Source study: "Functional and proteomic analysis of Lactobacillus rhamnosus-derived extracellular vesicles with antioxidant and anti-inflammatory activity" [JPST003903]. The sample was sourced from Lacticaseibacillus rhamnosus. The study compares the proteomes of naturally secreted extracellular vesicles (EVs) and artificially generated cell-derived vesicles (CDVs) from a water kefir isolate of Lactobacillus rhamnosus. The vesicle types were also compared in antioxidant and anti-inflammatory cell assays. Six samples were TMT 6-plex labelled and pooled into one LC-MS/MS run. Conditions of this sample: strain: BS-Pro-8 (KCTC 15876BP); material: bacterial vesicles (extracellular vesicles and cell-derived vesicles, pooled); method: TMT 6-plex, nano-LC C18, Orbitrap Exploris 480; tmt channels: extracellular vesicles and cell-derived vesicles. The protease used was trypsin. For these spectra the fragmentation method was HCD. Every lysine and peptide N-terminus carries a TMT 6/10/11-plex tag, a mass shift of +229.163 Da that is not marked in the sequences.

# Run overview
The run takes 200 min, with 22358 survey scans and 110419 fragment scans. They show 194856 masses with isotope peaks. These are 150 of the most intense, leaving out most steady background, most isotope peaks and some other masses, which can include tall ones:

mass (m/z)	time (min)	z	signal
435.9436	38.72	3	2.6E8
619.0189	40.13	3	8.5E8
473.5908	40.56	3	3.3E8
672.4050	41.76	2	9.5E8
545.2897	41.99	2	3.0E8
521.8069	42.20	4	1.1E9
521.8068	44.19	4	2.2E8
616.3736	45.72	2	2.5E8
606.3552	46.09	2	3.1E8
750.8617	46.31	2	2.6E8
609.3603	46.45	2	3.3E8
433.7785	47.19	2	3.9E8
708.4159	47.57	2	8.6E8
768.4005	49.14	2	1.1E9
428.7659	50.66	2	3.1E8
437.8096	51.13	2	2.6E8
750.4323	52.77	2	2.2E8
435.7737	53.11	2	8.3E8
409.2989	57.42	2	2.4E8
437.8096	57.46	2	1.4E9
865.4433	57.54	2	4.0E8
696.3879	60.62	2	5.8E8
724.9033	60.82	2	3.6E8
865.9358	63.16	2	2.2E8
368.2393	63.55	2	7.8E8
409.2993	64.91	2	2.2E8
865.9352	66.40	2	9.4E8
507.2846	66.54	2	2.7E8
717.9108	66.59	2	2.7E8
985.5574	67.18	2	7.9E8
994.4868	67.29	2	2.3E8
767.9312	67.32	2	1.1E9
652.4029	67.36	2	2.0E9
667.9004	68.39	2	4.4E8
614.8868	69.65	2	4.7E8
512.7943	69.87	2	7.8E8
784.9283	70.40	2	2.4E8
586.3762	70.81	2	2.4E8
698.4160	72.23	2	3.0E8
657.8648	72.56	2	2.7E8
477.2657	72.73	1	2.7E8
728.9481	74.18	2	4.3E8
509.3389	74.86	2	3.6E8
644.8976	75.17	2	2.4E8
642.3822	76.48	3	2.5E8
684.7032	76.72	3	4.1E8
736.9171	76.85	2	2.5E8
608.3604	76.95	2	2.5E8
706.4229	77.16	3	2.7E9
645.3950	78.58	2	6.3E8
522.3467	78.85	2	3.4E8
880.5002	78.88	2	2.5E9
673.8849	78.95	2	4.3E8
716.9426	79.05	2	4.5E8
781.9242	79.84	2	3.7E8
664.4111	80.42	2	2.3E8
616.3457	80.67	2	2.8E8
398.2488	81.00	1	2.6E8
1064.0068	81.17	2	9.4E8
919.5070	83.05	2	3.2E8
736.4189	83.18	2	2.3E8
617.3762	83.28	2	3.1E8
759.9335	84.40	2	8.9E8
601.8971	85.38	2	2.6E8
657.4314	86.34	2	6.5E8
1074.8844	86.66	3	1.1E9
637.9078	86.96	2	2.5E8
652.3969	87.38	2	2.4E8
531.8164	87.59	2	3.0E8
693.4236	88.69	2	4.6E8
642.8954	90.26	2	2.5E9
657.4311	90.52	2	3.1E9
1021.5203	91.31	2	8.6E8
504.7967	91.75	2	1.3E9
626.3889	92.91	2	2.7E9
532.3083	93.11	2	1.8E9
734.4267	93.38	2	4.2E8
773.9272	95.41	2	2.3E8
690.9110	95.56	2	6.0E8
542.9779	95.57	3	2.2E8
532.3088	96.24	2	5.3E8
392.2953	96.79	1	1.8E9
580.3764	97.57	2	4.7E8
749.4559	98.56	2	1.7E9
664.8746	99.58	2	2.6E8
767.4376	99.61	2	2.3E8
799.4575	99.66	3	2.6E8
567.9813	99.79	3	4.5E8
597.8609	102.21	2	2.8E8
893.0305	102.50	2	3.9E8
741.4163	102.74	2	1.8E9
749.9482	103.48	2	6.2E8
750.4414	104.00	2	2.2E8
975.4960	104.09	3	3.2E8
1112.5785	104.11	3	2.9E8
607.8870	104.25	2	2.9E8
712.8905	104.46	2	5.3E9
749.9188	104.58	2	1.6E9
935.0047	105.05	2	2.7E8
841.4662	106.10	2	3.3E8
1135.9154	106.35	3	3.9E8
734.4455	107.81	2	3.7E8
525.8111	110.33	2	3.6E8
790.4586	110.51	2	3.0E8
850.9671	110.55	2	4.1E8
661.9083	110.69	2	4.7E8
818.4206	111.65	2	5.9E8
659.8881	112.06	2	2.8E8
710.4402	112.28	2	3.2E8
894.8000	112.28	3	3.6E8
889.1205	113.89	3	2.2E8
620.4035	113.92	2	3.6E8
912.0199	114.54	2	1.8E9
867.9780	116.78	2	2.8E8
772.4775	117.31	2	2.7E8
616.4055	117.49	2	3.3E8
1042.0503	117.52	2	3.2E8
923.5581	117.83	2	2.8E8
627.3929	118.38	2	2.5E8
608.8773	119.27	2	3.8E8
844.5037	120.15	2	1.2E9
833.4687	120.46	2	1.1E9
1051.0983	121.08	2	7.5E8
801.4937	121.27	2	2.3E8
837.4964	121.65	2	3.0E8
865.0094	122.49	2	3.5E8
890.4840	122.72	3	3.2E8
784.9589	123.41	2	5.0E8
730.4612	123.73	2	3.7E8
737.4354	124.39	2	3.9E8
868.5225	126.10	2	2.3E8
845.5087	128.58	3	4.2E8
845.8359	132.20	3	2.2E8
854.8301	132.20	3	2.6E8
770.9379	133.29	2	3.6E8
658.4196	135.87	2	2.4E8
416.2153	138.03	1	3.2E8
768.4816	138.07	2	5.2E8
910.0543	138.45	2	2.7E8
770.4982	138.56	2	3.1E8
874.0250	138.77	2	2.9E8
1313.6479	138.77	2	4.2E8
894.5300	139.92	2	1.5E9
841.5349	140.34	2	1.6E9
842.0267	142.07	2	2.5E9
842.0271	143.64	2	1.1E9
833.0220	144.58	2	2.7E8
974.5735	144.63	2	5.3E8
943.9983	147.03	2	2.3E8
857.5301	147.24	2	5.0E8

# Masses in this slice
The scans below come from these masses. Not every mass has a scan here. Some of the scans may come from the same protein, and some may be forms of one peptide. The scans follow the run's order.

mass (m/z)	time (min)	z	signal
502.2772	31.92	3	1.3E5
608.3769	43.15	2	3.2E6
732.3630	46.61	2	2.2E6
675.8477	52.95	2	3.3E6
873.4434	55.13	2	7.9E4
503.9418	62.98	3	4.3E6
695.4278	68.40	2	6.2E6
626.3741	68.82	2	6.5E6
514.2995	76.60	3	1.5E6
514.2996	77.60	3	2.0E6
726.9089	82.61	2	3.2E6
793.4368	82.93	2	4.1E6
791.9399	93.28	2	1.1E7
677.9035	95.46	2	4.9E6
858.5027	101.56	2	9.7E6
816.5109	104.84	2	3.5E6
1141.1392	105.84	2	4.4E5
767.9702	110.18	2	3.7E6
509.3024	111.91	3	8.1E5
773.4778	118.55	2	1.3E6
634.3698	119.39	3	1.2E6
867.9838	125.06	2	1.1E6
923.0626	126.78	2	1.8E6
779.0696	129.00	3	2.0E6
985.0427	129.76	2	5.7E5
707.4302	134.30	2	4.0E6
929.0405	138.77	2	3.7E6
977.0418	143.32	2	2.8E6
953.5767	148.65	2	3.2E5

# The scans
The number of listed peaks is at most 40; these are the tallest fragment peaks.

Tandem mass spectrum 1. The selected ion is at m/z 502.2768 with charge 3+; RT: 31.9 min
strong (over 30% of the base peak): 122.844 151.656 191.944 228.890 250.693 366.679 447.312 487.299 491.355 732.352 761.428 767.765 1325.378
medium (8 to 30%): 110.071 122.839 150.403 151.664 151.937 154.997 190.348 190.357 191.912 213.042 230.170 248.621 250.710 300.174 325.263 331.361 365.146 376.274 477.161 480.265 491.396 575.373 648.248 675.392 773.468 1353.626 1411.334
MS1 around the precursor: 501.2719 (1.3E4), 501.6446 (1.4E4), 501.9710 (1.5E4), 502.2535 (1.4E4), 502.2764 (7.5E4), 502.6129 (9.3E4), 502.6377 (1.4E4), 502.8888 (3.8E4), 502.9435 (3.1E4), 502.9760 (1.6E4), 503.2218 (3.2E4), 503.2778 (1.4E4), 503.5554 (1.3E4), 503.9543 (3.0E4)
Shortlist:
1. SYHDPTQAK 99%
Fragment ions:
- H immonium, 110.07
- intact tag, 230.17
- b4^2, 366.68
- y1, 376.27
- y2, 447.31
- b2, 480.27
- y3, 575.37
- b4, 732.35
- y5, 773.47

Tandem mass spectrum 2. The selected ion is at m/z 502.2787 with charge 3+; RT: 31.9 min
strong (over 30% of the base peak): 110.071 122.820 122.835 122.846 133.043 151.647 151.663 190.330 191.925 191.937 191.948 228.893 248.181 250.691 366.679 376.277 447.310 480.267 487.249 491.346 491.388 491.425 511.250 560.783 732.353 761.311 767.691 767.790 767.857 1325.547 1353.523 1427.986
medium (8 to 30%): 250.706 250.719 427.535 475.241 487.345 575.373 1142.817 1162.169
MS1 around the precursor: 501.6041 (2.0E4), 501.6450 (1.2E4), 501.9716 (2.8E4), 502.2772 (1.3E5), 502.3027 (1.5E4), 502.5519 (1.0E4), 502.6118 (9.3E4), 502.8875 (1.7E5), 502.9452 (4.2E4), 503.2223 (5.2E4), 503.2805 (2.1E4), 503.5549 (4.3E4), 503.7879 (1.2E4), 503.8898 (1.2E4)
Same precursor as scan 1 and at about the same time. The peaks in common include that scan's b2, b4, b4^2, y1, y2 and y3.
Shortlist:
1. SYHDPTQAK 98%
Fragment ions:
- H immonium, 110.07
- b4^2, 366.68
- y1, 376.28
- y2, 447.31
- b2, 480.27
- y3, 575.37
- b4, 732.35

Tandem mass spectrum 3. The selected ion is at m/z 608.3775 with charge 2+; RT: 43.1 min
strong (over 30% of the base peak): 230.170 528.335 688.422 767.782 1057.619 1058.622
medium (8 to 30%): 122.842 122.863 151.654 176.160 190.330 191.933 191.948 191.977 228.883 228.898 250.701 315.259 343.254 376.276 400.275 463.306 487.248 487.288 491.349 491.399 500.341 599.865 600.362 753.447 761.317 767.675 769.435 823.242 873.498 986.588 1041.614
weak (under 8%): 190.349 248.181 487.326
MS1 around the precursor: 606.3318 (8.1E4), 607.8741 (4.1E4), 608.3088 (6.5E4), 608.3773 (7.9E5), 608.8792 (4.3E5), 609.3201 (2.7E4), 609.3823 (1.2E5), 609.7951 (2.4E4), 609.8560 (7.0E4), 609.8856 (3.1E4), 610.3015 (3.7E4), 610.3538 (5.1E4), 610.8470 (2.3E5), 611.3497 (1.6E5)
Shortlist:
1. LGQPQSK 95%
Fragment ions:
- intact tag, 230.17
- a1, 315.26
- b1, 343.25
- y1, 376.28
- b2, 400.28
- y2, 463.31
- a3, 500.34
- b3, 528.34
- parent-17^2, 599.87
- parent-17^2 13C, 600.36
- y4, 688.42
- b5, 753.45
- y6, 873.50

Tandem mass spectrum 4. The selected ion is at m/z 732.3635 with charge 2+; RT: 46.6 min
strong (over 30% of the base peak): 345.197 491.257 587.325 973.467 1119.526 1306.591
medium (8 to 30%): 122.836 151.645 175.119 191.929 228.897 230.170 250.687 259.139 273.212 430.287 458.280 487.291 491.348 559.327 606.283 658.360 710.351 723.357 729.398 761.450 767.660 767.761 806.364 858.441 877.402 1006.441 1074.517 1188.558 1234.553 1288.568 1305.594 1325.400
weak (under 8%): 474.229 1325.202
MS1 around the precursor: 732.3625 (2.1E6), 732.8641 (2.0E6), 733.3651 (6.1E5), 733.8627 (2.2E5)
Shortlist:
1. DLEAAEDTNTR 99%
Fragment ions:
- y1, 175.12
- intact tag, 230.17
- y2-17, 259.14
- b1, 345.20
- a2, 430.29
- b2, 458.28
- y4-17, 474.23
- y4, 491.26
- a3, 559.33
- b3, 587.33
- y5, 606.28
- b4, 658.36
- parent-18^2, 723.36
- b5, 729.40
- y7, 806.36
- b6, 858.44
- y8, 877.40
- b7, 973.47
- y9, 1006.44
- b8, 1074.52
- y10, 1119.53
- b9, 1188.56

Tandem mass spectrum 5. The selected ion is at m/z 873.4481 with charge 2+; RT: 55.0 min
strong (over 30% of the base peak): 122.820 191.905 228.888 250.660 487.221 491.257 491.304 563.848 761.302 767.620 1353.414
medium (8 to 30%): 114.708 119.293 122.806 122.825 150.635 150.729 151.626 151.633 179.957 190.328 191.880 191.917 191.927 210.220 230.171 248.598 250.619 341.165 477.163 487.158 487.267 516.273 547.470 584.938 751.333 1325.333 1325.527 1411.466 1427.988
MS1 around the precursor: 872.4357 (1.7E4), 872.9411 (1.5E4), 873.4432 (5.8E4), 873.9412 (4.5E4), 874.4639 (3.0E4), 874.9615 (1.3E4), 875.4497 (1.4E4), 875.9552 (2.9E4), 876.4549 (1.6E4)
Shortlist: no peptide assigned

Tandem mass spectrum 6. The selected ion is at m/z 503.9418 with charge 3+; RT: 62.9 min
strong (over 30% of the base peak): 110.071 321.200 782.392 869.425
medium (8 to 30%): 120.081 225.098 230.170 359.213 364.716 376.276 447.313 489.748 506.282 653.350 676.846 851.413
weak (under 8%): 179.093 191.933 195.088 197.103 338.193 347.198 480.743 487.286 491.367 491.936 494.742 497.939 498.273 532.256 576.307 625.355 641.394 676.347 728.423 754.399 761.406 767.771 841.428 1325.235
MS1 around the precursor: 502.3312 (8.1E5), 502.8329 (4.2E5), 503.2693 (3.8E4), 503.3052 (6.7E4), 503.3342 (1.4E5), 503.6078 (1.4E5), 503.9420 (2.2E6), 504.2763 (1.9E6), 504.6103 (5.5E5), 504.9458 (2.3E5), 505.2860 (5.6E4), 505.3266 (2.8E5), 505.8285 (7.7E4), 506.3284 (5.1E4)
Shortlist:
1. EFFESHGAK 99%
Fragment ions:
- H immonium, 110.07
- F immonium, 120.08
- internal HG, 195.09
- internal SH-28, 197.10
- internal SH, 225.10
- intact tag, 230.17
- y4^2, 321.20
- b1, 359.21
- y5^2, 364.72
- y1, 376.28
- y2, 447.31
- b6-18^2, 494.74
- parent-18^3, 497.94
- parent-18^3 13C, 498.27
- b2, 506.28
- b7^2, 532.26
- y8^2, 576.31
- a3, 625.36
- y4, 641.39
- b3, 653.35
- y5, 728.42
- a4, 754.40
- b4, 782.39
- a5, 841.43
- b5-18, 851.41
- b5, 869.43

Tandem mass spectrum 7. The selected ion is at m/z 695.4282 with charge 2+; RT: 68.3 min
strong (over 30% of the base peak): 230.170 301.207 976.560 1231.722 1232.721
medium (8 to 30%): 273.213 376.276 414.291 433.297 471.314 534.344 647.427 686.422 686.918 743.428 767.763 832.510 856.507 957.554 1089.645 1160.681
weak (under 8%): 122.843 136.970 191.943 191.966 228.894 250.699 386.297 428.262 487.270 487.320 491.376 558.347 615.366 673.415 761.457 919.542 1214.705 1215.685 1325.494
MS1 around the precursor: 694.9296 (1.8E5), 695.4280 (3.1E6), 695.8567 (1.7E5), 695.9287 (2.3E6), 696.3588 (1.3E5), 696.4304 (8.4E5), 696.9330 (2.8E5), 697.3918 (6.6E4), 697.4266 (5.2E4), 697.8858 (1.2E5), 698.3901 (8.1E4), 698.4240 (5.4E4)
Shortlist:
1. AIGSGQLTGK 99%
Fragment ions:
- intact tag, 230.17
- a1, 273.21
- b1, 301.21
- y1, 376.28
- a2, 386.30
- b2, 414.29
- y2, 433.30
- b3, 471.31
- y3, 534.34
- b4, 558.35
- b5, 615.37
- y4, 647.43
- parent-18^2, 686.42
- parent-17^2, 686.92
- b6, 743.43
- y6, 832.51
- b7, 856.51
- y7, 919.54
- b8, 957.55
- y8, 976.56
- y9, 1089.65

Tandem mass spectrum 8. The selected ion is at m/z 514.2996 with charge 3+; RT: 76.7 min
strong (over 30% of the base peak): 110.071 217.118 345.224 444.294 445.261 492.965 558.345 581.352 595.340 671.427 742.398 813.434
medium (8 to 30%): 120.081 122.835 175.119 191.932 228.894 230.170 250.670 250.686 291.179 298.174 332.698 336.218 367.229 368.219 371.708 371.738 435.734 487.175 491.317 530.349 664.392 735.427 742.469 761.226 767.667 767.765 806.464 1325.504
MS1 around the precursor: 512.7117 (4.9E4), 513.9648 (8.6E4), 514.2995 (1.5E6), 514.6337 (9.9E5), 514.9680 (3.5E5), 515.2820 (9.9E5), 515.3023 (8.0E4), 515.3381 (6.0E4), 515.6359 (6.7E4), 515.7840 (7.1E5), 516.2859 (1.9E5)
Shortlist:
1. SGAILAAM[Oxidation]HVGLR 99%
Fragment ions:
- H immonium, 110.07
- y1, 175.12
- intact tag, 230.17
- y5^2, 291.18
- y3, 345.22
- y8^2, 435.73
- y4, 444.29
- b3, 445.26
- parent-64^3, 492.97
- a4, 530.35
- b4, 558.35
- y5, 581.35
- y6-64, 664.39
- b5, 671.43
- y7-64, 735.43
- b6, 742.47
- y8-64, 806.46

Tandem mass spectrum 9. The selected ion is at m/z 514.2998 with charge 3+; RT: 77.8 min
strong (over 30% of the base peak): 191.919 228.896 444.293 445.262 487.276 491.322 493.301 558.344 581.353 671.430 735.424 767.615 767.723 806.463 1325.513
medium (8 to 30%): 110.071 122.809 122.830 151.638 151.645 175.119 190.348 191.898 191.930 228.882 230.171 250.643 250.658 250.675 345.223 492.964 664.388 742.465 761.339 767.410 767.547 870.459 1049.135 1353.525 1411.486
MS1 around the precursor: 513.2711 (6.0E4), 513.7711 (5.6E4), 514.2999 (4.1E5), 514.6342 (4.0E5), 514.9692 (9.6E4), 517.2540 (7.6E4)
Same precursor as scan 8. Shared peaks include that scan's b3, b4, b5, b6, y1, y3, y4 and y5.
Shortlist:
1. SGAILAAM[Oxidation]HVGLR 99%
Fragment ions:
- H immonium, 110.07
- y1, 175.12
- intact tag, 230.17
- y3, 345.22
- y4, 444.29
- b3, 445.26
- parent-64^3, 492.96
- b4, 558.34
- y5, 581.35
- y6-64, 664.39
- b5, 671.43
- y7-64, 735.42
- b6, 742.47
- y8-64, 806.46
- y8, 870.46

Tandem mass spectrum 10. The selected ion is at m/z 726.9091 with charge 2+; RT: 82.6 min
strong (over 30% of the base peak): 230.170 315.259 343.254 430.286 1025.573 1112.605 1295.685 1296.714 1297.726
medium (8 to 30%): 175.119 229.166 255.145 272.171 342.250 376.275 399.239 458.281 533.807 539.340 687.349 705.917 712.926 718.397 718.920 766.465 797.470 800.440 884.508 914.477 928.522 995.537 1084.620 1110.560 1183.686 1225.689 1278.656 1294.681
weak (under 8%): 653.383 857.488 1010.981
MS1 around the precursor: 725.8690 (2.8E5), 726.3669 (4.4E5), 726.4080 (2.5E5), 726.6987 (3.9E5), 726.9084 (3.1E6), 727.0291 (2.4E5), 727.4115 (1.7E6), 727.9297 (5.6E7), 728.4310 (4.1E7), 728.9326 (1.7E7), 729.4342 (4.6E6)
Shortlist:
1. IDNDLNYK 99%
Fragment ions:
- intact tag, 230.17
- a1, 315.26
- b1, 343.25
- y1, 376.28
- a2, 430.29
- b2, 458.28
- y2, 539.34
- y3, 653.38
- b4, 687.35
- parent-17^2, 718.40
- y4, 766.47
- b5, 800.44
- b6, 914.48
- y6, 995.54
- y7, 1110.56

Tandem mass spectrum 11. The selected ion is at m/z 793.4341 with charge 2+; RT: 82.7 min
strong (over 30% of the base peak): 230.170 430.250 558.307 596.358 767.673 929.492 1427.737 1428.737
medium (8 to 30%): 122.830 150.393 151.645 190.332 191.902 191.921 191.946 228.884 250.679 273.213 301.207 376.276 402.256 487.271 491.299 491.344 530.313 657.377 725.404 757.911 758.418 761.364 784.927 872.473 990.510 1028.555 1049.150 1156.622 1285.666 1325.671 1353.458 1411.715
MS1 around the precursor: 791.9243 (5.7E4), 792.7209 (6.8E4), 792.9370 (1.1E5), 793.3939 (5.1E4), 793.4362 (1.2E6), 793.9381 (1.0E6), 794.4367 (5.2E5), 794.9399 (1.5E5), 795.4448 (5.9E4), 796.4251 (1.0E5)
Shortlist:
1. AEQVGFEGYK 99%
Fragment ions:
- intact tag, 230.17
- a1, 273.21
- b1, 301.21
- y1, 376.28
- a2, 402.26
- b2, 430.25
- a3, 530.31
- b3, 558.31
- y3, 596.36
- b4, 657.38
- y4, 725.40
- parent-17^2, 784.93
- y5, 872.47
- y6, 929.49
- b7, 990.51
- y7, 1028.56
- y8, 1156.62
- y9, 1285.67

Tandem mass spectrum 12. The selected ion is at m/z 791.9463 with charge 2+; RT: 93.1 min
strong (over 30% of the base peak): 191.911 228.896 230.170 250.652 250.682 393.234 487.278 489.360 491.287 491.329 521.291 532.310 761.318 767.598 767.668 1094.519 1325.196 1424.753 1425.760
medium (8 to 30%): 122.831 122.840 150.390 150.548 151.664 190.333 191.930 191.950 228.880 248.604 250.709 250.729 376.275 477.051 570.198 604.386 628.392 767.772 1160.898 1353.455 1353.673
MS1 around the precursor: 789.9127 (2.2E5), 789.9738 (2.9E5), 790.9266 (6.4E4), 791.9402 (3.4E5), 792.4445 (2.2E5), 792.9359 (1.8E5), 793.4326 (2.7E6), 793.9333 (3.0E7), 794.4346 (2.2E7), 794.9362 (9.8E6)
Shortlist:
1. YQLTEDDLK 90%
Fragment ions:
- intact tag, 230.17
- y1, 376.28
- b1, 393.23
- y2, 489.36
- b2, 521.29
- y3, 604.39
- b7, 1094.52

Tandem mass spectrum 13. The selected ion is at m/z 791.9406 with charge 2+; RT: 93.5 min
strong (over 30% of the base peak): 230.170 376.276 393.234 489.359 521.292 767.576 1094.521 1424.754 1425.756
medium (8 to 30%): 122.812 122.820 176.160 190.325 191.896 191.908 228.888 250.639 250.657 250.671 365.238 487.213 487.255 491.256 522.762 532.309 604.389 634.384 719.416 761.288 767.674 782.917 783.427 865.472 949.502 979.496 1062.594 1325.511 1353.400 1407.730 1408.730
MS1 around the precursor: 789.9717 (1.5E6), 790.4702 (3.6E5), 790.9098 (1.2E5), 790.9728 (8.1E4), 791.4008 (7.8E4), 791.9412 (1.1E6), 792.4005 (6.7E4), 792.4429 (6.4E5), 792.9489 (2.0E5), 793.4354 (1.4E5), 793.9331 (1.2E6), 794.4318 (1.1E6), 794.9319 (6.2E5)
Same precursor as scan 12 and at about the same time. Recurring here: scan 12's b1, b2, b7, y1, y2 and y3.
Shortlist:
1. YQLTEDDLK 99%
Fragment ions:
- intact tag, 230.17
- a1, 365.24
- y1, 376.28
- b1, 393.23
- y2, 489.36
- b2, 521.29
- y3, 604.39
- b3, 634.38
- y4, 719.42
- parent-17^2, 783.43
- y6, 949.50
- b6, 979.50
- y7, 1062.59
- b7, 1094.52

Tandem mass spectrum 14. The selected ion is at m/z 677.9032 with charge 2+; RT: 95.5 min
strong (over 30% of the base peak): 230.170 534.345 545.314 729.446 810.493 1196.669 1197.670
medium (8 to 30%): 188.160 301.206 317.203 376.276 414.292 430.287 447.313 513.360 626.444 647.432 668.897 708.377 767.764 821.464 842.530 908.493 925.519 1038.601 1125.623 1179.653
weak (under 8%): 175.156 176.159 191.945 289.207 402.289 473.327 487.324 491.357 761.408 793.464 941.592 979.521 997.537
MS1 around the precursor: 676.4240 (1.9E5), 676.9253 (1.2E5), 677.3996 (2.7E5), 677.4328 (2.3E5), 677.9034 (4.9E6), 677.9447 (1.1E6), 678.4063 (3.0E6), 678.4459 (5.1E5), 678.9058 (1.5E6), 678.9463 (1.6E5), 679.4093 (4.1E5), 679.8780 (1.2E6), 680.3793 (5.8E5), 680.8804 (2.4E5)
Shortlist:
1. SLDYLSAK 99%
Fragment ions:
- intact tag, 230.17
- a1, 289.21
- b1, 317.20
- y1, 376.28
- a2, 402.29
- b2, 430.29
- y2, 447.31
- y3, 534.35
- b3, 545.31
- y4, 647.43
- parent-18^2, 668.90
- b4, 708.38
- y5-17, 793.46
- y5, 810.49
- b5, 821.46
- b6, 908.49
- y6, 925.52
- y7, 1038.60

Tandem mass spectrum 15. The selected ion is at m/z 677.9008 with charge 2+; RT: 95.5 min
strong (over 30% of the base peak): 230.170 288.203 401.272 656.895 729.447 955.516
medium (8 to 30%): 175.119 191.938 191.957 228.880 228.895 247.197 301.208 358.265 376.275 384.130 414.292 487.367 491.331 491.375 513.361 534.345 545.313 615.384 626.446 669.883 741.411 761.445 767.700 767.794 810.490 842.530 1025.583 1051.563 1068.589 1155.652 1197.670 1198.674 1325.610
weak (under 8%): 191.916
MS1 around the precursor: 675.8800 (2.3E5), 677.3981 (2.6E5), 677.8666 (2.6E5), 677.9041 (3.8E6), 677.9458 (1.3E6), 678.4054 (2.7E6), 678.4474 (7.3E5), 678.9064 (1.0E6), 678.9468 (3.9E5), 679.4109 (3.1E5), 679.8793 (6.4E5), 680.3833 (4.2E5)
The same precursor as scan 14 and at about the same time. Shared peaks include scan 14's b3, y1, y3 and y5.
Shortlist:
1. SLDYLSAK 90%
Fragment ions:
- intact tag, 230.17
- y1-18, 358.27
- y1, 376.28
- y3, 534.35
- b3, 545.31
- y5, 810.49

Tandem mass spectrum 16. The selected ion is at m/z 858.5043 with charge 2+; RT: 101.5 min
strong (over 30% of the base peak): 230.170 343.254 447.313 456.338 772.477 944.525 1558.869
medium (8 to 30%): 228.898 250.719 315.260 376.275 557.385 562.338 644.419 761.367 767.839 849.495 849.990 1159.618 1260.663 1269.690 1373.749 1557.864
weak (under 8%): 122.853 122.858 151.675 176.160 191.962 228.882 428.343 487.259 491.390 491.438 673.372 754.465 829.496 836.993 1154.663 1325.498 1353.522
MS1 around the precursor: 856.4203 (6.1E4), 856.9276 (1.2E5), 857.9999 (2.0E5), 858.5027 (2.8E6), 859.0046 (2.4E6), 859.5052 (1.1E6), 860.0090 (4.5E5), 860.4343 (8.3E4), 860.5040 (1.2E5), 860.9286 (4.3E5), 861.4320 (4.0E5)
Shortlist:
1. ILTSQGDPIDAK 99%
Fragment ions:
- intact tag, 230.17
- a1, 315.26
- b1, 343.25
- y1, 376.28
- a2, 428.34
- y2, 447.31
- b2, 456.34
- b3, 557.39
- y3, 562.34
- b4, 644.42
- b5-18, 754.47
- b5, 772.48
- b6, 829.50
- parent-18^2, 849.50
- parent-17^2, 849.99
- b7, 944.53
- b9, 1154.66
- y9, 1159.62
- y10, 1260.66
- b10, 1269.69
- y11, 1373.75

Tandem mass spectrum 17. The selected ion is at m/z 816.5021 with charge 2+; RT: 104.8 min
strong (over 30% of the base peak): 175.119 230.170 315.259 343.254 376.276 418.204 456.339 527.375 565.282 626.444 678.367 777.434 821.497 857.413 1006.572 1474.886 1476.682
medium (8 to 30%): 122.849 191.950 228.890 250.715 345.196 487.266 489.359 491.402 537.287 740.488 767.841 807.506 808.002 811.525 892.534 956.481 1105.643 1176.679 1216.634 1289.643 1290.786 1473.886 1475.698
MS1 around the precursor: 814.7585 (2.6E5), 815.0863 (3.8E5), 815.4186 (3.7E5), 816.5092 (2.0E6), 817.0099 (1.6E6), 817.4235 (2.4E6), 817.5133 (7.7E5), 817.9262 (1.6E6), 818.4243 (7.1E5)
Shortlist:
1. ILAVNAGSSTLK 90%
Fragment ions:
- intact tag, 230.17
- a1, 315.26
- b1, 343.25
- y1, 376.28
- b2, 456.34
- y2, 489.36
- b3, 527.38
- b4, 626.44
- b5, 740.49
- parent-18^2, 807.51
- parent-17^2, 808.00
- b6, 811.53
- y6, 821.50
- y7, 892.53
- y8, 1006.57
- y9, 1105.64
- y10, 1176.68

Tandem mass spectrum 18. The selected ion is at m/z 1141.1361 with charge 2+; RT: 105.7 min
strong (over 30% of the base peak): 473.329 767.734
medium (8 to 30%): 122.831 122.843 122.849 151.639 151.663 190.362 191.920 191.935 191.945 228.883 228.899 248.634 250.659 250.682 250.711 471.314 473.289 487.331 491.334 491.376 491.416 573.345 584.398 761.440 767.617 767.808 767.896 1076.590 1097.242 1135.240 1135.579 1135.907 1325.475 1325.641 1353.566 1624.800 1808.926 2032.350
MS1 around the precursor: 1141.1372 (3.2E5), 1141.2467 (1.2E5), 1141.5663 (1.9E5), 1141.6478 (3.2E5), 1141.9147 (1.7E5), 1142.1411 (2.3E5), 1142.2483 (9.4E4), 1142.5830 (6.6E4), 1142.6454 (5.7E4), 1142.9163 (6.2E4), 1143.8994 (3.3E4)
Shortlist:
1. AVAIGSANYYQEQAIPK 90%
Fragment ions:
- b3, 471.31
- y2, 473.33
- b4, 584.40
- b9, 1076.59
- b13, 1624.80
- b15, 1808.93

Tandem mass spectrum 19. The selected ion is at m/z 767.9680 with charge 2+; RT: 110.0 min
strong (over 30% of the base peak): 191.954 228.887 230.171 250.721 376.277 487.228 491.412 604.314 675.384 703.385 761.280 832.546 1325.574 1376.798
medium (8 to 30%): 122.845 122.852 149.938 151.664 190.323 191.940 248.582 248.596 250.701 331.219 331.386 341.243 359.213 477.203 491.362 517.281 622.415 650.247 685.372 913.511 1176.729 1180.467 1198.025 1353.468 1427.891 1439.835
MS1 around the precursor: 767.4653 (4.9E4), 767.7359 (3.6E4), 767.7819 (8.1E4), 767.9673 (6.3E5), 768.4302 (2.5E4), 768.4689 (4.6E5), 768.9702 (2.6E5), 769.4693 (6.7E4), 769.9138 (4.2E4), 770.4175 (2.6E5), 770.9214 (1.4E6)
Shortlist:
1. EASSVPIFVK 99%
Fragment ions:
- intact tag, 230.17
- a1, 331.22
- b1, 359.21
- y1, 376.28
- b3, 517.28
- b4, 604.31
- y3, 622.42
- a5, 675.38
- b5-18, 685.37
- b5, 703.39
- y5, 832.55
- b7, 913.51
- y9, 1176.73

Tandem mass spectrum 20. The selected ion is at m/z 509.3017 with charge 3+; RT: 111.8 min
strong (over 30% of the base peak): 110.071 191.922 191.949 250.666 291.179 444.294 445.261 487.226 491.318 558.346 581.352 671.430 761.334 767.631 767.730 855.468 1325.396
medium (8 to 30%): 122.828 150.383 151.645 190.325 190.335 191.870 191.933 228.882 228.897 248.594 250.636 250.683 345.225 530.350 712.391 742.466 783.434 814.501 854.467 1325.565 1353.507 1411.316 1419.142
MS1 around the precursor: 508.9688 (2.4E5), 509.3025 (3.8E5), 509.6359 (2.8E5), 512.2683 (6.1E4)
Shortlist:
1. SGAILAAMHVGLR at M+1 99%
Fragment ions:
- H immonium, 110.07
- y5^2, 291.18
- y3, 345.23
- y4, 444.29
- b3, 445.26
- a4, 530.35
- b4, 558.35
- y5, 581.35
- b5, 671.43
- y6, 712.39
- b6, 742.47
- y7, 783.43
- y8, 854.47
- y8 13C, 855.47

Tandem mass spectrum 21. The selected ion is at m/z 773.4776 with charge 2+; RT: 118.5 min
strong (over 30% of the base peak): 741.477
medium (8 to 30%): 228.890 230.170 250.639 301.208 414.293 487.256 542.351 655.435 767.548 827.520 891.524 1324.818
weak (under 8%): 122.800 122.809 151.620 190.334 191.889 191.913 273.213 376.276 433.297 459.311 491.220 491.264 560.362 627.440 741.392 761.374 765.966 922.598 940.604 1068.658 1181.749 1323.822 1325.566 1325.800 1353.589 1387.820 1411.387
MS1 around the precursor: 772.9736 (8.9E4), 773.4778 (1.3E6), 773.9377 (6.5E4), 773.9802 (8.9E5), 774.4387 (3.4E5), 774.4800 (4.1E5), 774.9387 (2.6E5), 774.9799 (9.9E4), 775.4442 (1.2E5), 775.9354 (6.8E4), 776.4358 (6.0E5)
Shortlist:
1. AIQLPGLTM[Oxidation]K 85%
2. something else 15%
Fragment ions:
- intact tag, 230.17
- a1, 273.21
- b1, 301.21
- y1, 376.28
- b2, 414.29
- y2-64, 459.31
- b3, 542.35
- y3-64, 560.36
- a4, 627.44
- b4, 655.44
- parent-64^2, 741.48
- y6-64, 827.52
- y6, 891.52
- b7, 922.60
- y7-64, 940.60
- y8-64, 1068.66
- y9-64, 1181.75

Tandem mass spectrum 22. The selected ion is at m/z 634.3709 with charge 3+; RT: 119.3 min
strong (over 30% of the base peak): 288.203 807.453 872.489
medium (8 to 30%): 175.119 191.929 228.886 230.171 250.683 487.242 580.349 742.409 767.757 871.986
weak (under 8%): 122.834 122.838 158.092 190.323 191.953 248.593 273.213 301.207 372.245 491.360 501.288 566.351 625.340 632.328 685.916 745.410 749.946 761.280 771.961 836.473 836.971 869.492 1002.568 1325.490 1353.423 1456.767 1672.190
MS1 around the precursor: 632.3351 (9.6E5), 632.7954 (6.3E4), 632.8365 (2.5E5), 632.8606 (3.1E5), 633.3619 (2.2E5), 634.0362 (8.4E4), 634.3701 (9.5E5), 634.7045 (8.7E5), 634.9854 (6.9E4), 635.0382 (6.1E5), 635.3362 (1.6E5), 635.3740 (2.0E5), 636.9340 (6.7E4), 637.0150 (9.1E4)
Shortlist:
1. AAEMLGKPLEDLR 99%
Fragment ions:
- y1-17, 158.09
- y1, 175.12
- intact tag, 230.17
- a1, 273.21
- y2, 288.20
- b1, 301.21
- b2, 372.25
- b3, 501.29
- b7^2, 580.35
- b4, 632.33
- y6, 742.41
- b5, 745.41
- b10^2, 749.95
- b11^2, 807.45

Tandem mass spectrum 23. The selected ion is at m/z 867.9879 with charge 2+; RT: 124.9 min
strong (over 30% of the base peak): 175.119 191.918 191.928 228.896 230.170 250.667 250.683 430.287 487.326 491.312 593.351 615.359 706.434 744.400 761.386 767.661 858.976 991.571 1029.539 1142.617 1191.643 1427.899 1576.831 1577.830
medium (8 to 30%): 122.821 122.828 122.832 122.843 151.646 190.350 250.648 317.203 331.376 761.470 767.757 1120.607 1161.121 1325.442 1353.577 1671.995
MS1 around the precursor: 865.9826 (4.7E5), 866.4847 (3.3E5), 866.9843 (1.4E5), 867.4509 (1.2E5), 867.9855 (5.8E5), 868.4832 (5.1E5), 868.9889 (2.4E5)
Shortlist:
1. SLYLGIDEAVVGNR 99%
Fragment ions:
- y1, 175.12
- intact tag, 230.17
- b1, 317.20
- b2, 430.29
- b3, 593.35
- y6, 615.36
- b4, 706.43
- y7, 744.40
- parent-18^2, 858.98
- b7, 991.57
- y10, 1029.54
- b8, 1120.61
- y11, 1142.62
- b9, 1191.64

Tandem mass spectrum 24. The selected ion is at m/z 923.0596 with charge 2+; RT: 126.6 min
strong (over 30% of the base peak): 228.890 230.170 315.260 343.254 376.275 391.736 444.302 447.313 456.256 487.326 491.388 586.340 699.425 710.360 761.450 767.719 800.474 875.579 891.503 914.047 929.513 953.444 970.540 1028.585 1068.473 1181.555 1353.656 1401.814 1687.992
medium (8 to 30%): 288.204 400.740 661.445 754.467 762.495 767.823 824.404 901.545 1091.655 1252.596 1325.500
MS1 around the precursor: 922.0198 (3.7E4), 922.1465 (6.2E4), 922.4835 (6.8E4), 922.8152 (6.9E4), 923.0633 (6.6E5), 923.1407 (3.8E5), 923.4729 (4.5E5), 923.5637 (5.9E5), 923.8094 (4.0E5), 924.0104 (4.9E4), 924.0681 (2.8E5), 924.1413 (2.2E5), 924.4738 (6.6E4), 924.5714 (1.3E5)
Shortlist:
1. LTPNVTDITTIAK 99%
Fragment ions:
- intact tag, 230.17
- a1, 315.26
- b1, 343.25
- y1, 376.28
- b2, 444.30
- y2, 447.31
- y4, 661.45
- b5, 754.47
- y5, 762.50
- y6, 875.58
- parent-18^2, 914.05
- b7, 970.54
- y8, 1091.66
- y11, 1401.81
Probably mixed in: GEAVITEVTGEVTAIDENPAEHTR, charge 3, m/z 923.14; its peaks: b4 586.34, b5 699.43, y6 710.36, b6 800.47, y7 824.40, b7 929.51, y8 953.44, b8 1028.59, y9 1068.47, y10 1181.56, y11 1252.60

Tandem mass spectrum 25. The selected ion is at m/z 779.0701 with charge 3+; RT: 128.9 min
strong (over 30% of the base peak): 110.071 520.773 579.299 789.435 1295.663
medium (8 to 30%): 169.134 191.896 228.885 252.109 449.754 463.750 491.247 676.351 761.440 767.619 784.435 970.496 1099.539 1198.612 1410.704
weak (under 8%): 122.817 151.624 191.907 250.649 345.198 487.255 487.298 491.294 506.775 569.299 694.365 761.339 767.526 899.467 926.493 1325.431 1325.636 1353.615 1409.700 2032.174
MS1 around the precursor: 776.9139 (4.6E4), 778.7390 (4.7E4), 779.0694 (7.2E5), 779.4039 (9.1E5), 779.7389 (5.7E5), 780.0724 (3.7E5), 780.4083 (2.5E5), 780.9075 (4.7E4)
Shortlist:
1. DYAPLHNPVEADYISVFR 99%
Fragment ions:
- H immonium, 110.07
- internal HN, 252.11
- b1, 345.20
- b6^2, 463.75
- b7^2, 520.77
- b8^2, 569.30
- b3, 579.30
- b4, 676.35
- a5, 761.44
- y6, 784.44
- b5, 789.44
- y7, 899.47
- b6, 926.49
- y8, 970.50
- y9, 1099.54
- y10, 1198.61
- y11, 1295.66
- y12, 1409.70
- y12 13C, 1410.70

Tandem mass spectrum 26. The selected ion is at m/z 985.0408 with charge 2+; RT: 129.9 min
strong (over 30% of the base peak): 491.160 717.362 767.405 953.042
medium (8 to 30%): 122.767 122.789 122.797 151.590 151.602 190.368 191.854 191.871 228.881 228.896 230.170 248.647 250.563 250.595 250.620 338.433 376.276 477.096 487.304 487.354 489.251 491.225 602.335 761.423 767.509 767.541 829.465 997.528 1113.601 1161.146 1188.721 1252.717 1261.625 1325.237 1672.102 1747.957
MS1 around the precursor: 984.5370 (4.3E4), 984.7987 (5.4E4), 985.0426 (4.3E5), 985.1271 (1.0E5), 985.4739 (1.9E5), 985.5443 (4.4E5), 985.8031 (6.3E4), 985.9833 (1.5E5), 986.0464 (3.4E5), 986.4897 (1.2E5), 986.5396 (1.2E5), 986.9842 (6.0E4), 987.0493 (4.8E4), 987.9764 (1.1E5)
Shortlist:
1. SGDIDPSLVGYLM[Oxidation]K 90%
Fragment ions:
- intact tag, 230.17
- y1, 376.28
- b3, 489.25
- b4, 602.34
- b5, 717.36
- parent-64^2, 953.04
- b9, 1113.60
- y9-64, 1188.72
- y9, 1252.72

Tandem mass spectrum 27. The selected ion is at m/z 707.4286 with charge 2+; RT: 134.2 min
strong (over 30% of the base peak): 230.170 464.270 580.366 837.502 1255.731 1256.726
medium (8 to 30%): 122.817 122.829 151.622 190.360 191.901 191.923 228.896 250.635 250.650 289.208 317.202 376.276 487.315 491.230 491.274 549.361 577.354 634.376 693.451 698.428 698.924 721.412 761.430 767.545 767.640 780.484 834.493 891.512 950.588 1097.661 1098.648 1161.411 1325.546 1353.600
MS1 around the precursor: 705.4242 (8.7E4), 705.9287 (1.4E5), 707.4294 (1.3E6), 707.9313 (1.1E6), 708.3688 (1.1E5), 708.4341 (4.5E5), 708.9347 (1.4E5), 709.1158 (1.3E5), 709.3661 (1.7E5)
Shortlist:
1. SFLGSIGFK 99%
Fragment ions:
- intact tag, 230.17
- a1, 289.21
- b1, 317.20
- y1, 376.28
- b2, 464.27
- a3, 549.36
- b3, 577.35
- y3, 580.37
- b4, 634.38
- y4, 693.45
- parent-18^2, 698.43
- parent-18^2 13C, 698.92
- b5, 721.41
- y5, 780.48
- b6, 834.49
- y6, 837.50
- b7, 891.51
- y7, 950.59
- y8, 1097.66

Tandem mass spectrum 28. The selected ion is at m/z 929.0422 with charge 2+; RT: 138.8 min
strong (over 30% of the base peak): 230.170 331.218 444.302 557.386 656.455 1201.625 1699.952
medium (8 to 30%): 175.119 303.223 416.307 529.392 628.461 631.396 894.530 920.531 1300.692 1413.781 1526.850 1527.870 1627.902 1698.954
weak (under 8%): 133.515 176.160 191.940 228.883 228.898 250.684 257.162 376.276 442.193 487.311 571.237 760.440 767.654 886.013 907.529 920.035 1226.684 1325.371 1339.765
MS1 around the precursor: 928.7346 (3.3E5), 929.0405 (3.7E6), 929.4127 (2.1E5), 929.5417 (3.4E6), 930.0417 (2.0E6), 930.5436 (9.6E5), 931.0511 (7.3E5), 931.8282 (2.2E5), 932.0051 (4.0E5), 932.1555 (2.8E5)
Shortlist:
1. TLLVPTNEELMIVR 99%
Fragment ions:
- y1, 175.12
- intact tag, 230.17
- y2-17, 257.16
- a1, 303.22
- b1, 331.22
- a2, 416.31
- internal PTNE, 442.19
- b2, 444.30
- a3, 529.39
- b3, 557.39
- internal PTNEE, 571.24
- a4, 628.46
- y5, 631.40
- b4, 656.46
- y6, 760.44
- parent-18^2, 920.04
- parent-17^2, 920.53
- y10, 1201.63
- b9, 1226.68
- y11, 1300.69
- b10, 1339.77
- y12, 1413.78
- y13, 1526.85

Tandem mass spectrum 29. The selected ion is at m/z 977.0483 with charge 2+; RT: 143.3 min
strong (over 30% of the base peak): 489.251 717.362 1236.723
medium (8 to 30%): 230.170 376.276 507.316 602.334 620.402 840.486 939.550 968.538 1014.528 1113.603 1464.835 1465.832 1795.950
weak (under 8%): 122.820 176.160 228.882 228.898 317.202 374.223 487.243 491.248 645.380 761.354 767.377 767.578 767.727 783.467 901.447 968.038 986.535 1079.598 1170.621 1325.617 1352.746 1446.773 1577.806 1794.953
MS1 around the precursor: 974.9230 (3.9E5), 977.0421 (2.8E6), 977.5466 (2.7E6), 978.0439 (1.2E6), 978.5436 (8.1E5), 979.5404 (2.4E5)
Against scan 26, the neutral mass is about 15.98 Da lighter. Recurring here: scan 26's b3, b4, b5, b9 and y1. Moved by the same mass: that scan's y9 to 1236.72.
Shortlist:
1. SGDIDPSLVGYLMK 99%
Fragment ions:
- intact tag, 230.17
- b1, 317.20
- b2, 374.22
- y1, 376.28
- b3, 489.25
- y2, 507.32
- b4, 602.33
- y3, 620.40
- b5, 717.36
- y4, 783.47
- y5, 840.49
- b7, 901.45
- y6, 939.55
- parent-18^2, 968.04
- parent-17^2, 968.54
- a8, 986.54
- b8, 1014.53
- b9, 1113.60
- b10, 1170.62
- y9, 1236.72
- b12, 1446.77
- y11, 1464.84
- y11 13C, 1465.83
- b13, 1577.81

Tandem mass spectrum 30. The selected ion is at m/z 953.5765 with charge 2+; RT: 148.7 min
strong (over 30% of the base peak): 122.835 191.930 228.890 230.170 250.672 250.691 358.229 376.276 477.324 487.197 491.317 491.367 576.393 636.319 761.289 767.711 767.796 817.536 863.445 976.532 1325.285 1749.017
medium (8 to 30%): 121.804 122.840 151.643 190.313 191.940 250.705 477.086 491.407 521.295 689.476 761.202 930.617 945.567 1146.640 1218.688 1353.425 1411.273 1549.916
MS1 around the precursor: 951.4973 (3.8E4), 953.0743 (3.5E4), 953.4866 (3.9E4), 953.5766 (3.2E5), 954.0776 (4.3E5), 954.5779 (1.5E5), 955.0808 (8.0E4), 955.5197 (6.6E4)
Shortlist:
1. QYDLNLLGALVTK 99%
Fragment ions:
- intact tag, 230.17
- b1, 358.23
- y1, 376.28
- y2, 477.32
- b2, 521.30
- y3, 576.39
- b3, 636.32
- y4, 689.48
- y6, 817.54
- b5, 863.45
- y7, 930.62
- b6, 976.53
- b8, 1146.64

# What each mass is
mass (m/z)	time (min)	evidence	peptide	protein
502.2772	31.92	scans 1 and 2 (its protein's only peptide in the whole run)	SYHDPTQAK	Iron-sulfur cluster biosynthesis family protein (A0A0D6U533) (rests on one peptide)
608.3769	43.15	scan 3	LGQPQSK	ackA
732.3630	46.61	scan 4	DLEAAEDTNTR	ackA
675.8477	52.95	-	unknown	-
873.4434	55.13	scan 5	unknown	-
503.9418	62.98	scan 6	EFFESHGAK	map
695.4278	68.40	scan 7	AIGSGQLTGK	Rod shape-determining protein RodA (A0A7Y7QDX0)
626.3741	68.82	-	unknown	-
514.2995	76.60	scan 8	SGAILAAM[Oxidation]HVGLR	map
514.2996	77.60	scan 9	SGAILAAM[Oxidation]HVGLR	map
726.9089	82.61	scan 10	IDNDLNYK	ackA
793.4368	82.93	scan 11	AEQVGFEGYK	map
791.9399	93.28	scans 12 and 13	YQLTEDDLK	map
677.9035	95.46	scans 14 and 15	SLDYLSAK	ackA
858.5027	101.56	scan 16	ILTSQGDPIDAK	map
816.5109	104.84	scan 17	ILAVNAGSSTLK	ackA
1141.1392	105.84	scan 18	AVAIGSANYYQEQAIPK	pyrD
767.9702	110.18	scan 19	EASSVPIFVK	pyrD
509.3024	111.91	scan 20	SGAILAAMHVGLR at M+1	map
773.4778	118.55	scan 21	AIQLPGLTM[Oxidation]K	pyrD
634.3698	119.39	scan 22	AAEMLGKPLEDLR	ackA
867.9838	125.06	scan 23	SLYLGIDEAVVGNR	map
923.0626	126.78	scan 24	LTPNVTDITTIAK	pyrD
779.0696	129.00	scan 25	DYAPLHNPVEADYISVFR	ackA
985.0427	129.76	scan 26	SGDIDPSLVGYLM[Oxidation]K	ackA
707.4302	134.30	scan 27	SFLGSIGFK	Rod shape-determining protein RodA (A0A7Y7QDX0)
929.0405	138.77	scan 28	TLLVPTNEELMIVR	ackA
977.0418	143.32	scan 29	SGDIDPSLVGYLMK	ackA
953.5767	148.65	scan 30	QYDLNLLGALVTK	pyrD

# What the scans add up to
- Scans 3, 4, 10, 14, 15, 17, 22, 25, 26, 28 and 29: 9 peptides of Acetate kinase (ackA, A0A508YKU1). These scans cover residues 4-15, 35-41, 117-134, 190-202, 241-254, 286-296, 345-360 and 377-390 of its 396 residues.
- Scans 6, 8, 9, 11, 12, 13, 16, 20 and 23: 6 peptides of Methionine aminopeptidase (map, A0A179XRR0). These scans cover residues 16-28, 46-64, 130-143 and 250-270 of its 274 residues.
- Scans 7 and 27: 2 peptides of Rod shape-determining protein RodA (BWR10_05555, A0A7Y7QDX0). These scans cover residues 225-233 and 263-272 of its 401 residues.
- Scans 18, 19, 21, 24 and 30: 5 peptides of Dihydroorotate dehydrogenase (pyrD, A0AB74ICF2). These scans cover residues 2-11, 30-42, 155-177 and 260-276 of its 290 residues.